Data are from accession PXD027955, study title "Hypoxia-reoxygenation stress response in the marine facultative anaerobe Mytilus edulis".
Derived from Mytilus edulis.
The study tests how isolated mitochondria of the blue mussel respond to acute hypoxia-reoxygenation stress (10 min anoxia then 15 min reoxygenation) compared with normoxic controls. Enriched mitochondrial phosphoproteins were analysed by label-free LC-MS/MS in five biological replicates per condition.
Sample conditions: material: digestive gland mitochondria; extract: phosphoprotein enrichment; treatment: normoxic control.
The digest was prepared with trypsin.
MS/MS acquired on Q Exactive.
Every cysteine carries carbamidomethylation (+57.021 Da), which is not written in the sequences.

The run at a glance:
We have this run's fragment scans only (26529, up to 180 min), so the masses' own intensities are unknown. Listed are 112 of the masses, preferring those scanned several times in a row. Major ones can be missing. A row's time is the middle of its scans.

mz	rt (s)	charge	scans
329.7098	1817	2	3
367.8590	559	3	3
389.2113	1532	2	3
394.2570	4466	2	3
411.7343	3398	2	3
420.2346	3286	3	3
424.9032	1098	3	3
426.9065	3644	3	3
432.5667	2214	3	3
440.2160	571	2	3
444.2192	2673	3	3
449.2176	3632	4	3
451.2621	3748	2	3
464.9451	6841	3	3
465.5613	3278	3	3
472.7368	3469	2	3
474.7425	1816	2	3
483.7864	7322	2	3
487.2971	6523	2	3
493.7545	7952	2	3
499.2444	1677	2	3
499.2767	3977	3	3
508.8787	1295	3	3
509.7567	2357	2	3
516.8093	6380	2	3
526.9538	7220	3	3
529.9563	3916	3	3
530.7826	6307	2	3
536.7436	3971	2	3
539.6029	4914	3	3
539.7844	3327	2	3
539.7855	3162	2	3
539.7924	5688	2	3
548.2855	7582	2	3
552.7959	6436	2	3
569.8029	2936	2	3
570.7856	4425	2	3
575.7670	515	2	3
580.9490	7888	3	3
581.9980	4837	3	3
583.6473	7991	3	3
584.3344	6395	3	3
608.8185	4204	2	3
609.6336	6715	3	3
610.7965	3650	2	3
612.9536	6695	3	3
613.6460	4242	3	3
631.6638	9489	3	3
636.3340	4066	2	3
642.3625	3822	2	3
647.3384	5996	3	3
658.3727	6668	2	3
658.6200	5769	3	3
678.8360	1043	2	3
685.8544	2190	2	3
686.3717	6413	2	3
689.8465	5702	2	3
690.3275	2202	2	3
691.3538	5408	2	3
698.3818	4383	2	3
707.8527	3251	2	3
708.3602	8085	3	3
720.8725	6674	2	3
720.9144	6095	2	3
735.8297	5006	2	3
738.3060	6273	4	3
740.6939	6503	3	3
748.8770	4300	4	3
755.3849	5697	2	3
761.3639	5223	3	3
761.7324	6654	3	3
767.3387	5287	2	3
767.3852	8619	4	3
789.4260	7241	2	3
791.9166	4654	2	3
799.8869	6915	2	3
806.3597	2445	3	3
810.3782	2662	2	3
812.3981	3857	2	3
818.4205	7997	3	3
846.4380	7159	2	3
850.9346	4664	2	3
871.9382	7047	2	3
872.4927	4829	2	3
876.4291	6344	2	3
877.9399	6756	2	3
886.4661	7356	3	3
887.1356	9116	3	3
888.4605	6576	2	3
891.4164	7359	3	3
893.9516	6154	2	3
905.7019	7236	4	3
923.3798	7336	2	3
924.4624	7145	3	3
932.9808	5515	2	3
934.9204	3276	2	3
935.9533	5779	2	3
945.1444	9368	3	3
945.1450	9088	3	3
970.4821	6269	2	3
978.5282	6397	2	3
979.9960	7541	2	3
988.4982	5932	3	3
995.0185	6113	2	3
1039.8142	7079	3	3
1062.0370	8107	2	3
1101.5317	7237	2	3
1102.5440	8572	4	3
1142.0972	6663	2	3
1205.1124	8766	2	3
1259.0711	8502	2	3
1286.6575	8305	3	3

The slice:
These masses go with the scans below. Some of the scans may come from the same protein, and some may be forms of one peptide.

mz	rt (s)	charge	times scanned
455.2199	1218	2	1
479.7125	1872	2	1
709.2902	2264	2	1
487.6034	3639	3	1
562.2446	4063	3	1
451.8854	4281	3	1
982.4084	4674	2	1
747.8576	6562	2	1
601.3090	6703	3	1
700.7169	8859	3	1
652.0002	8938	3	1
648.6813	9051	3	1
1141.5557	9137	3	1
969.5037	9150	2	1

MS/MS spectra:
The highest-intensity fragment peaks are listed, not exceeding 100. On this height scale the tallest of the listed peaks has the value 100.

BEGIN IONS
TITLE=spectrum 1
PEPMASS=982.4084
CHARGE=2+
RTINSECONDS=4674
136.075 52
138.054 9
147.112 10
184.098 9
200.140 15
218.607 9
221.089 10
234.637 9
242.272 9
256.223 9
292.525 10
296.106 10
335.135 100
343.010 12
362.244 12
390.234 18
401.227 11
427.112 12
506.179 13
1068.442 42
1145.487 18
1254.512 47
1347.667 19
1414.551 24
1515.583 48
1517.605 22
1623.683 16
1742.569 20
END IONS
Proposed sequence: YGNITCDAGDDEFDATAK with an M+1 precursor
Match probability: 0.90
Protein: Fascin (MEDL_43946, A0A8S3TBM3)
Matched peaks: Y immonium 136.08 | y1 147.11 | y2-H2O 200.14 | b2 221.09 | b3 335.14 | y4 390.23 | y10 1068.44 | y12 1254.51 | y13 1414.55 | y14 1515.58

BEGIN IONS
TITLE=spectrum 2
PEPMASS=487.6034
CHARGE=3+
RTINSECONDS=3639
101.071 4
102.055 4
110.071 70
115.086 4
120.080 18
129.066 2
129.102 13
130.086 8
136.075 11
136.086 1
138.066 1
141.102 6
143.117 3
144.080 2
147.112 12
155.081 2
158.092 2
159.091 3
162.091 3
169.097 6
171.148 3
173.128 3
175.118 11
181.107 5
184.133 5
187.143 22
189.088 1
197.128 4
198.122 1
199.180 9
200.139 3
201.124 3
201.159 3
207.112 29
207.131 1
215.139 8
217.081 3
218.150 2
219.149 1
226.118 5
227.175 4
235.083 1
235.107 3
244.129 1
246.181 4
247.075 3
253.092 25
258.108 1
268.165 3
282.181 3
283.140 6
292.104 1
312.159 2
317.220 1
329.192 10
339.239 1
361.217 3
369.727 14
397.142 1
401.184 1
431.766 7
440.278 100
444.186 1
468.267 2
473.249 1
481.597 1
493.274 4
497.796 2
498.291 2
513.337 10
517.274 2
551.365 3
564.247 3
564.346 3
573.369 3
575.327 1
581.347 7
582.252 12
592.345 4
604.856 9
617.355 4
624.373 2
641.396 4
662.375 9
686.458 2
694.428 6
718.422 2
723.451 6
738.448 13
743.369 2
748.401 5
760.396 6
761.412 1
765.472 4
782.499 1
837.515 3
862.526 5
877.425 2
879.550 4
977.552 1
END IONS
Proposed sequence: HDTLDPALLRPGR
Match probability: 0.99
Protein: 26S proteasome regulatory subunit 6B (MEDL_19570, A0A8S3R7C5)
Matched peaks: H immonium 110.07 | PA-CO internal 141.10 | PG internal 155.08 | y1-NH3 158.09 | PA internal 169.10 | y1 175.12 | TL-CO internal 187.14 | DT-CO internal 189.09 | TL-H2O internal 197.13 | LL-CO internal 199.18 | TL internal 215.14 | DT internal 217.08 | LL internal 227.18 | b2-H2O 235.08 | b2 253.09 | PAL internal 282.18 | y3 329.19 | y8-NH3++ 431.77 | y8++ 440.28 | y4-NH3 468.27 | parent-H2O+++ 481.60 | y9++ 497.80 | PALLR internal 551.37 | y5-NH3 581.35 | b5 582.25 | y11++ 604.86 | y12++ 662.38 | y6-NH3 694.43 | y7-NH3 765.47 | y7 782.50 | y8-NH3 862.53 | y8 879.55 | y9-NH3 977.55

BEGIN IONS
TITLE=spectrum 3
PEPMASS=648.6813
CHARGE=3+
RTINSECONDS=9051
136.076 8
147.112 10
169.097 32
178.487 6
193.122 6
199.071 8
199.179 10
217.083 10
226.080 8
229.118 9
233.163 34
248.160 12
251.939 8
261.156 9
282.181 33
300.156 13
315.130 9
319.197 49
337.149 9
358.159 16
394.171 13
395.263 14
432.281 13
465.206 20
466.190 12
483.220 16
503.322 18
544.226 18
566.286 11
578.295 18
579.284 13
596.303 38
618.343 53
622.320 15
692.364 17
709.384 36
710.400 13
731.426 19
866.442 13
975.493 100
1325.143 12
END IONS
Proposed sequence: ENAPAIIFIDEIDAIATK
Match probability: 0.99
Protein: 26S proteasome regulatory subunit 6B (MEDL_19570, A0A8S3R7C5)
Matched peaks: y1 147.11 | AP internal 169.10 | b2-H2O 226.08 | ID internal 229.12 | y2 248.16 | PAI internal 282.18 | IDA internal 300.16 | b3 315.13 | y3 319.20 | IDE internal 358.16 | b4-H2O 394.17 | PAII internal 395.26 | y4 432.28 | b5-H2O 465.21 | b5-NH3 466.19 | b5 483.22 | y5 503.32 | b6-H2O 578.30 | b6-NH3 579.28 | b6 596.30 | y6 618.34 | b7-NH3 692.36 | b7 709.38 | y7 731.43 | y9 975.49

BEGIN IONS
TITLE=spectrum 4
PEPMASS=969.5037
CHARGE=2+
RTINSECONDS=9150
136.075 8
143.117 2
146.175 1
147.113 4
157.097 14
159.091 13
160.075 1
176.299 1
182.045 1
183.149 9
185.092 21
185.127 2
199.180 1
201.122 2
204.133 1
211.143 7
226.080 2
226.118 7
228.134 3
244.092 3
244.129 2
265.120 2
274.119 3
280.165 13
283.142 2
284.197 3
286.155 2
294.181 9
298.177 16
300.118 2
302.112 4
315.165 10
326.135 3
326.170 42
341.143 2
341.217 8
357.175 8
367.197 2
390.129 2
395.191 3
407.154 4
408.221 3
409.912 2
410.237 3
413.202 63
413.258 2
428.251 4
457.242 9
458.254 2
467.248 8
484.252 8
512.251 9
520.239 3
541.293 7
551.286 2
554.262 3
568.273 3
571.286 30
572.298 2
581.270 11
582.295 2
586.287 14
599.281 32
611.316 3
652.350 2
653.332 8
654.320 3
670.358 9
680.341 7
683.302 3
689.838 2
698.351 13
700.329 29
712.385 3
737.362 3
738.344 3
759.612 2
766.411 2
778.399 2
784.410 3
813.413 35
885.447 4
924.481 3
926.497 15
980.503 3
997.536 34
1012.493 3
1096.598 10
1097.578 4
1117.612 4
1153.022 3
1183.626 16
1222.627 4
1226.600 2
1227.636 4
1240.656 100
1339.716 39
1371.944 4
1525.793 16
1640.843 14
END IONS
Proposed sequence: SPLDWVGSVAILNEYFK
Match probability: 0.99
Protein: protein-glutamine gamma-glutamyltransferase (MEDL_66631, A0A8S3VN96)
Matched peaks: Y immonium 136.08 | y1 147.11 | a2 157.10 | W immonium 159.09 | PL-CO internal 183.15 | b2 185.09 | AI internal 185.13 | PL internal 211.14 | NE-H2O internal 226.08 | VGS-H2O internal 226.12 | LN internal 228.13 | NE internal 244.09 | VGS internal 244.13 | DW-CO internal 274.12 | b3-H2O 280.17 | VAI internal 284.20 | WV internal 286.16 | y2 294.18 | b3 298.18 | DW internal 302.11 | GSVA internal 315.17 | PLD internal 326.17 | ILN internal 341.22 | LNE internal 357.18 | b4-H2O 395.19 | NEY internal 407.15 | b4 413.20 | y3 457.24 | PLDW internal 512.25 | LNEY internal 520.24 | y4-H2O 568.27 | a5 571.29 | b5-H2O 581.27 | y4 586.29 | b5 599.28 | PLDWV internal 611.32 | y12++ 670.36 | b6-H2O 680.34 | y5-NH3 683.30 | b6 698.35 | y5 700.33 | b7-H2O 737.36 | y6 813.41 | y7 926.50 | y8-NH3 980.50 | y8 997.54 | b10 1012.49 | y9 1096.60 | y10 1183.63 | y11-H2O 1222.63 | y11 1240.66 | y12 1339.72 | y13 1525.79 | y14 1640.84

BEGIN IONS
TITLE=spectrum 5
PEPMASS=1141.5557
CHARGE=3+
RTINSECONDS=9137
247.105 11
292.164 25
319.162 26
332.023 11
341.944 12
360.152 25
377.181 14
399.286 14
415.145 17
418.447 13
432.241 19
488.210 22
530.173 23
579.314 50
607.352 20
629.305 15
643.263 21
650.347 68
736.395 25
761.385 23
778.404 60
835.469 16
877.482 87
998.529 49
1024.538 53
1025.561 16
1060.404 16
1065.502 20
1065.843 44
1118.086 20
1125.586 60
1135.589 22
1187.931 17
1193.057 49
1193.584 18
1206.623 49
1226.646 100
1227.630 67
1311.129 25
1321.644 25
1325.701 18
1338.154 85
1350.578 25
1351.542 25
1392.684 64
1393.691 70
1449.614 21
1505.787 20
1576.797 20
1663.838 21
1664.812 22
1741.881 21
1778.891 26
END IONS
Proposed sequence: not identified

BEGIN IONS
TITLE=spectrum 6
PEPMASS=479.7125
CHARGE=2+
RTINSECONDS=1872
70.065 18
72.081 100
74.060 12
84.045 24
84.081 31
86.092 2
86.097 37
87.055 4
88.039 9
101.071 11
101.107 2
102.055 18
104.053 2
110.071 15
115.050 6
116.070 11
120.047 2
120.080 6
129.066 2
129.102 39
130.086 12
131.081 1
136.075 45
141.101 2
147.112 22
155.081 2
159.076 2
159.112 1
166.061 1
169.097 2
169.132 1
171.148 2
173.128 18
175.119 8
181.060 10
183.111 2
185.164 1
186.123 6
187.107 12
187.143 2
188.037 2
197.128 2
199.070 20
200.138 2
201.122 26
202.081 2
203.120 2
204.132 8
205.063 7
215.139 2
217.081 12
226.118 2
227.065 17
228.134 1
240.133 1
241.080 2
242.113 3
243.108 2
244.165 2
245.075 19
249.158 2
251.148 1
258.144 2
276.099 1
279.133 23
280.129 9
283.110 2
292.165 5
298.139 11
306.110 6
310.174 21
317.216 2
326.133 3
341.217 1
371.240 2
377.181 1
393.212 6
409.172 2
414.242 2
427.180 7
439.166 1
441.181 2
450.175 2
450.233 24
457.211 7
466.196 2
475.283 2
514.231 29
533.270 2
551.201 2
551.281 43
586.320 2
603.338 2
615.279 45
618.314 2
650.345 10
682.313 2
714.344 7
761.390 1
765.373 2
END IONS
Proposed sequence: EDVTGM(ox)YK
Match probability: 0.99
Protein: protein-glutamine gamma-glutamyltransferase (MEDL_66631, A0A8S3VN96)
Matched peaks: V immonium 72.08 | T immonium 74.06 | E-H2O immonium 84.05 | K-NH3 immonium 84.08 | D immonium 88.04 | K immonium 101.11 | a1 102.06 | M immonium 104.05 | y1-H2O 129.10 | y1-NH3 130.09 | Y immonium 136.08 | y1 147.11 | a2 217.08 | b2-H2O 227.07 | VTG-H2O internal 240.13 | b2 245.08 | VTG internal 258.14 | y2-H2O 292.17 | TGM(ox) internal 306.11 | y2 310.17 | b3-H2O 326.13 | y3-CH4SO 393.21 | b4-H2O 427.18 | y4-CH4SO 450.23 | y3 457.21 | y4 514.23 | y5-CH4SO 551.28 | y5 615.28 | y6-CH4SO 650.35 | y6 714.34 | y7-CH4SO 765.37

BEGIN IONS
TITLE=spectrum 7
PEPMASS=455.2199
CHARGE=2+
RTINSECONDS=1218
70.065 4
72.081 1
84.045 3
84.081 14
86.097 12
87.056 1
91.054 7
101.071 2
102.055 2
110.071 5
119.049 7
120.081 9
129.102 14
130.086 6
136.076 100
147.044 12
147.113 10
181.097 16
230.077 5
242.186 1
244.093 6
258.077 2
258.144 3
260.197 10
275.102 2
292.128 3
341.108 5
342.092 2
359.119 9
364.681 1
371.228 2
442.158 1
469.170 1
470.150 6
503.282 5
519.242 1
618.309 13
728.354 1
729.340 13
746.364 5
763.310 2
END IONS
Proposed sequence: YQDNELK
Match probability: 0.99
Protein: LMAN2 (MEDL_34638, A0A8S3SWR3)
Matched peaks: E-H2O immonium 84.05 | K-NH3 immonium 84.08 | L/I immonium 86.10 | N immonium 87.06 | Q immonium 101.07 | E immonium 102.06 | y1-H2O 129.10 | y1-NH3 130.09 | Y immonium 136.08 | y1 147.11 | DN internal 230.08 | y2-H2O 242.19 | QD internal 244.09 | y2 260.20 | b2-NH3 275.10 | b2 292.13 | DNE-H2O internal 341.11 | DNE internal 359.12 | y6-H2O++ 364.68 | y3-H2O 371.23 | y4 503.28 | y5 618.31 | y6-H2O 728.35 | y6-NH3 729.34 | y6 746.36

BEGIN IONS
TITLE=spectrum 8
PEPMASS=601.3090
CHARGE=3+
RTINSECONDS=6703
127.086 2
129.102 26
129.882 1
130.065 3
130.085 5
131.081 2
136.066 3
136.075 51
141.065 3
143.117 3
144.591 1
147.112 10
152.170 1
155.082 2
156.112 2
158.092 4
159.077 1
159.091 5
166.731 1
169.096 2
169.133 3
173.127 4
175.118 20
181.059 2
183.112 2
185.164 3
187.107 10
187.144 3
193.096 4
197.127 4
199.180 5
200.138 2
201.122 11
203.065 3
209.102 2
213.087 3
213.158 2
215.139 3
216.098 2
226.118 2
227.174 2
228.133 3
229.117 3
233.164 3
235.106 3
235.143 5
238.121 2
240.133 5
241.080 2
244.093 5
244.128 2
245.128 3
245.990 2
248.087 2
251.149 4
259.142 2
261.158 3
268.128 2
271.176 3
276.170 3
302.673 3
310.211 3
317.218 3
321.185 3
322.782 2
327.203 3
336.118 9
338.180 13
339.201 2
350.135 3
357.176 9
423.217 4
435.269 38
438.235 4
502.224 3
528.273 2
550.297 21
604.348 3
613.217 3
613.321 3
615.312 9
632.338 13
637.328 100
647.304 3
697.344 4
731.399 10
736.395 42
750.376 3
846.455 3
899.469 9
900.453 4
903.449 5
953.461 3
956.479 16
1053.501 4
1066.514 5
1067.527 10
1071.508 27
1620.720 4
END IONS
Proposed sequence: unidentified

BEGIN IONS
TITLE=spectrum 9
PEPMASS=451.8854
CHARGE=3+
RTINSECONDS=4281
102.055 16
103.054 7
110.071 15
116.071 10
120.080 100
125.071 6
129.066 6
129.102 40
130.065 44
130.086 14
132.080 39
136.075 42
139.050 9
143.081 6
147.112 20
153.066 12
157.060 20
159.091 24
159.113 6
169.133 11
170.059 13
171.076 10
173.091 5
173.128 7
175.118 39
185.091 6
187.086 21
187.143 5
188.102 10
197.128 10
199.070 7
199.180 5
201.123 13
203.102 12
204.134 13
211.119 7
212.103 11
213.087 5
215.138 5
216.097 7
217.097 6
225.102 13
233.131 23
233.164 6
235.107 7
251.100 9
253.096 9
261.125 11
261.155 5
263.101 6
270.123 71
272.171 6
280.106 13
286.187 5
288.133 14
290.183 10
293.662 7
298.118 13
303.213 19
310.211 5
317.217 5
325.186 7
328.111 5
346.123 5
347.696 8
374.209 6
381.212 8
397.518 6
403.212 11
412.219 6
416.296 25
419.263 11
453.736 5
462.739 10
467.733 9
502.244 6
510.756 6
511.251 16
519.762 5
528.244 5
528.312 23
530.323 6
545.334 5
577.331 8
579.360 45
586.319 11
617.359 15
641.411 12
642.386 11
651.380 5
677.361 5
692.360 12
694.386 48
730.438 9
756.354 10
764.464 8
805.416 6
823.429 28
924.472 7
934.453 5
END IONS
Proposed sequence: EWNTEDYLKR
Match probability: 0.99
Protein: LMAN2 (MEDL_34638, A0A8S3SWR3)
Matched peaks: a1 102.06 | Y immonium 136.08 | W immonium 159.09 | y1 175.12 | y2-NH3 286.19 | a2 288.13 | y4++ 290.18 | b2-H2O 298.12 | y2 303.21 | TED-H2O internal 328.11 | TED internal 346.12 | y5++ 347.70 | y6-H2O++ 403.21 | y6++ 412.22 | y3 416.30 | y7-H2O++ 453.74 | y7++ 462.74 | y8-H2O++ 510.76 | y8-NH3++ 511.25 | y8++ 519.76 | y4 579.36 | y5-NH3 677.36 | y5 694.39 | y6-H2O 805.42 | y6 823.43 | y7 924.47

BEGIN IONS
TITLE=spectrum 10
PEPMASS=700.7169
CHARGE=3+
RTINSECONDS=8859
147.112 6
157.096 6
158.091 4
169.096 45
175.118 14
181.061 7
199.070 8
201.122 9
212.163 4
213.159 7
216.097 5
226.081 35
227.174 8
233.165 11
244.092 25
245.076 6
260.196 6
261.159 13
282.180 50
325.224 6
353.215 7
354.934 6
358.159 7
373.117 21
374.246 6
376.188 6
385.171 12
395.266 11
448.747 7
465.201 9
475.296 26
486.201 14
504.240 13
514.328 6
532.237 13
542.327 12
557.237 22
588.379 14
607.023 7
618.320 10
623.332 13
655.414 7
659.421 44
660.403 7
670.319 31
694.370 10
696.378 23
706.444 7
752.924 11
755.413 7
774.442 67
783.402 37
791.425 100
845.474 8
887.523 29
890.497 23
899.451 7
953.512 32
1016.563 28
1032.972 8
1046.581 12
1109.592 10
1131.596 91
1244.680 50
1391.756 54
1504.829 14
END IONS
Against scan 3, this peptide measures about 156.11 Da heavier. Shifted by that mass: that scan's y3 to 475.30 (y4 here), y4 to 588.38 (y5 here), y5 to 659.42 (y6 here), y6 to 774.44 (y7 here), y7 to 887.52 (y8 here).
Proposed sequence: ENAPAIIFIDEIDAIATKR
Match probability: 0.99
Protein: 26S proteasome regulatory subunit 6B (MEDL_19570, A0A8S3R7C5)
Matched peaks: y1-NH3 158.09 | AP internal 169.10 | y1 175.12 | a2 216.10 | b2-H2O 226.08 | II internal 227.17 | IF-CO internal 233.17 | b2 244.09 | DE internal 245.08 | IF internal 261.16 | PAI internal 282.18 | APAI internal 353.22 | IDE internal 358.16 | PAII internal 395.27 | y4 475.30 | y5 588.38 | PAIIFI internal 655.41 | y6 659.42 | y12++ 696.38 | y13++ 752.92 | y7 774.44 | y8 887.52 | y9 1016.56 | y10 1131.60 | y11 1244.68 | y12 1391.76 | y13 1504.83

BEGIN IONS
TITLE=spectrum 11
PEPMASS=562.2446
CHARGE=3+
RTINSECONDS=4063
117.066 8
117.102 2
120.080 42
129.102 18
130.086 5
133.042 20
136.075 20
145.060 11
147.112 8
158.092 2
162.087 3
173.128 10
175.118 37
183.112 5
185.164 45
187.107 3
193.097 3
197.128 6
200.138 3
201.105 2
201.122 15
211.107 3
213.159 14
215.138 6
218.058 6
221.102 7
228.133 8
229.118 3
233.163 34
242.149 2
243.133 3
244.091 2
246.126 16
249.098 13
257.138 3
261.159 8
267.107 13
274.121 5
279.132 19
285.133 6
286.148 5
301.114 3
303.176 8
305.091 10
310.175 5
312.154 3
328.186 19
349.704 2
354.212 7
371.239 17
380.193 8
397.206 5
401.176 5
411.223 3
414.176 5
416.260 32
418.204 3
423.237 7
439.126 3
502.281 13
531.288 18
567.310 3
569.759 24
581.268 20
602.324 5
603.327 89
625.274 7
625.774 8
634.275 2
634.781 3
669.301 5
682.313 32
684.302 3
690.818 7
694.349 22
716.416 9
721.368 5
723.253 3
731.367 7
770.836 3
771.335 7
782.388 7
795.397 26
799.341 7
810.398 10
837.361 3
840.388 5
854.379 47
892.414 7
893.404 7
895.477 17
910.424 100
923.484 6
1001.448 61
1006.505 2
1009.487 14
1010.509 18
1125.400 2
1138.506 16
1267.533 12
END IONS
Proposed sequence: SGCIEHFCYDIQR
Match probability: 0.99
Protein: protein-glutamine gamma-glutamyltransferase (MEDL_66631, A0A8S3VN96)
Matched peaks: a2 117.07 | F immonium 120.08 | C(cam) immonium 133.04 | Y immonium 136.08 | b2 145.06 | y1-NH3 158.09 | y1 175.12 | y4-H2O++ 257.14 | y2-NH3 286.15 | y2 303.18 | b3 305.09 | IEH internal 380.19 | EHF internal 414.18 | y3 416.26 | CYD internal 439.13 | y4 531.29 | y8++ 569.76 | y9-H2O++ 625.27 | y9-H2O++ M+1 625.77 | y9++ 634.28 | y9++ M+1 634.78 | y10-NH3++ 682.31 | y10++ 690.82 | y5 694.35 | y11++ 770.84 | y12++ 799.34 | y6-NH3 837.36 | y6 854.38 | y7 1001.45 | y8 1138.51

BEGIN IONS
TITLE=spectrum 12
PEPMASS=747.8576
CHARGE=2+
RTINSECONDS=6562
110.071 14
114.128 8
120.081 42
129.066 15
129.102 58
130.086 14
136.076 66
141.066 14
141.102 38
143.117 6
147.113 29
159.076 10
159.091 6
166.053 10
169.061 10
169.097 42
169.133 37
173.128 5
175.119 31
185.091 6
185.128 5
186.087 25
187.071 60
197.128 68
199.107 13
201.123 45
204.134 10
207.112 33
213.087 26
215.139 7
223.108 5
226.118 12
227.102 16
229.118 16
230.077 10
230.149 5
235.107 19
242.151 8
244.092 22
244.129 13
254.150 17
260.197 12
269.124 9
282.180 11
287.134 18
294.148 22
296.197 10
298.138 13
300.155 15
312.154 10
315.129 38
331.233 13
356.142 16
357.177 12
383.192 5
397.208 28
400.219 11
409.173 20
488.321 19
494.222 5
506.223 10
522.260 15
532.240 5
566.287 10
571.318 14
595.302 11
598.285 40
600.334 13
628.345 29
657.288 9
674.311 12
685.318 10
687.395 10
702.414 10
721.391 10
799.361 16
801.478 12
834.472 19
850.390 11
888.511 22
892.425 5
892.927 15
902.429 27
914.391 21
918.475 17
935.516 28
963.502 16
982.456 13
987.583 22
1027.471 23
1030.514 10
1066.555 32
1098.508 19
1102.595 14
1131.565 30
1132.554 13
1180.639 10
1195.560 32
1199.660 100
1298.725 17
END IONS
Proposed sequence: EGIPALDNYLDKM(ox)
Match probability: 0.99
Protein: EEF2 (MEDL_35981, A0A8S3SN06)
Matched peaks: Y immonium 136.08 | a2 159.08 | y1 166.05 | b2-H2O 169.06 | b2 187.07 | y2-CH4SO 230.15 | IPA internal 282.18 | y2 294.15 | b3 300.16 | b4 397.21 | y3 409.17 | LDNY internal 506.22 | y4 522.26 | y10-CH4SO++ 566.29 | y10++ 598.29 | PALDNY internal 674.31 | y5 685.32 | y6 799.36 | y7-CH4SO 850.39 | y7 914.39 | y8 1027.47 | y9 1098.51 | y10-CH4SO 1131.57 | y10 1195.56

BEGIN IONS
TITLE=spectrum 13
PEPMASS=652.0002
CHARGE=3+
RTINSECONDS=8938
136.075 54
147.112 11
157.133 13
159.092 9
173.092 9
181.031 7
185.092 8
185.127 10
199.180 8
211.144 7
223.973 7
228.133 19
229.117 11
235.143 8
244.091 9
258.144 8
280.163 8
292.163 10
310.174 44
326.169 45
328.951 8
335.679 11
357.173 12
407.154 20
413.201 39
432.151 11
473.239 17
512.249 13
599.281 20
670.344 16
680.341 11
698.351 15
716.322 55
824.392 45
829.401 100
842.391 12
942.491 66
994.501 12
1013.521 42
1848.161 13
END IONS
Proposed sequence: SPLDWVGSVAILNEYYK
Match probability: 0.99
Protein: a variant or close relative of protein-glutamine gamma-glutamyltransferase (MEDL_66631, A0A8S3VN96)
Matched peaks: Y immonium 136.08 | y1 147.11 | AI-CO internal 157.13 | W immonium 159.09 | b2 185.09 | AI internal 185.13 | PL internal 211.14 | LN internal 228.13 | LD internal 229.12 | NE internal 244.09 | SVA internal 258.14 | b3-H2O 280.16 | y2-H2O 292.16 | y2 310.17 | PLD internal 326.17 | LNE internal 357.17 | NEY internal 407.15 | b4 413.20 | y3 473.24 | PLDW internal 512.25 | b5 599.28 | b6-H2O 680.34 | b6 698.35 | y5 716.32 | b8-H2O 824.39 | y6 829.40 | b8 842.39 | y7 942.49 | b10-H2O 994.50 | y8 1013.52

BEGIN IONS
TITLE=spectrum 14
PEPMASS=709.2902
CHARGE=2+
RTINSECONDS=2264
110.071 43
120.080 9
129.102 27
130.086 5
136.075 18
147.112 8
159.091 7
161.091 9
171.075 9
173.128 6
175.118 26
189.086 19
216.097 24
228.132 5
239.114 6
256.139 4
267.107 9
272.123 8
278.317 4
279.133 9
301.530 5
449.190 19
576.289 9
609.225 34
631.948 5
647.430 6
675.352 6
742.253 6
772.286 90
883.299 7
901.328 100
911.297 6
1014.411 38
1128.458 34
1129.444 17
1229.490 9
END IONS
Proposed sequence: TSTNLEYCCNR
Match probability: 0.90
Protein: Fascin (MEDL_43946, A0A8S3TBM3)
Matched peaks: Y immonium 136.08 | a2 161.09 | b2-H2O 171.08 | y1 175.12 | b2 189.09 | TN internal 216.10 | NL internal 228.13 | b3-H2O 272.12 | y3 449.19 | y4 609.23 | y5 772.29 | y6 901.33 | y7 1014.41 | y8 1128.46 | b9 1129.44 | y9 1229.49

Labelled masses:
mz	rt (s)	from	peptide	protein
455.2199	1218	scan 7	YQDNELK	LMAN2 (A0A8S3SWR3)
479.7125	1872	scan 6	EDVTGM(ox)YK	protein-glutamine gamma-glutamyltransferase (A0A8S3VN96)
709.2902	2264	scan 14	TSTNLEYCCNR	Fascin (A0A8S3TBM3)
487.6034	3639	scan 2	HDTLDPALLRPGR	26S proteasome regulatory subunit 6B (A0A8S3R7C5)
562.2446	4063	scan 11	SGCIEHFCYDIQR	protein-glutamine gamma-glutamyltransferase (A0A8S3VN96)
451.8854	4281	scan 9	EWNTEDYLKR	LMAN2 (A0A8S3SWR3)
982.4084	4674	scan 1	YGNITCDAGDDEFDATAK with an M+1 precursor	Fascin (A0A8S3TBM3)
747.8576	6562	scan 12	EGIPALDNYLDKM(ox)	EEF2 (A0A8S3SN06)
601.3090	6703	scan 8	no label	-
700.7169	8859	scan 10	ENAPAIIFIDEIDAIATKR	26S proteasome regulatory subunit 6B (A0A8S3R7C5)
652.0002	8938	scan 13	SPLDWVGSVAILNEYYK	a variant or close relative of protein-glutamine gamma-glutamyltransferase (A0A8S3VN96)
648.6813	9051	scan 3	ENAPAIIFIDEIDAIATK	26S proteasome regulatory subunit 6B (A0A8S3R7C5)
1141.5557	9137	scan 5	no label	-
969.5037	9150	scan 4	SPLDWVGSVAILNEYFK	protein-glutamine gamma-glutamyltransferase (A0A8S3VN96)

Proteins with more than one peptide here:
- Scans 1 and 14: 2 peptides of Fascin (MEDL_43946, A0A8S3TBM3). These scans cover residues 75-92 and 404-414 of its 502 residues.
- Scans 2, 3 and 10: 3 peptides of 26S proteasome regulatory subunit 6B (MEDL_19570, A0A8S3R7C5). These scans cover residues 244-262 and 302-314 of its 406 residues.
- Scans 4, 6, 11 and 13: 4 peptides of protein-glutamine gamma-glutamyltransferase (MEDL_66631, A0A8S3VN96) or of its close relatives.
- Scans 7 and 9: 2 peptides of LMAN2 (MEDL_34638, A0A8S3SWR3). These scans cover residues 28-37 and 199-205 of its 333 residues.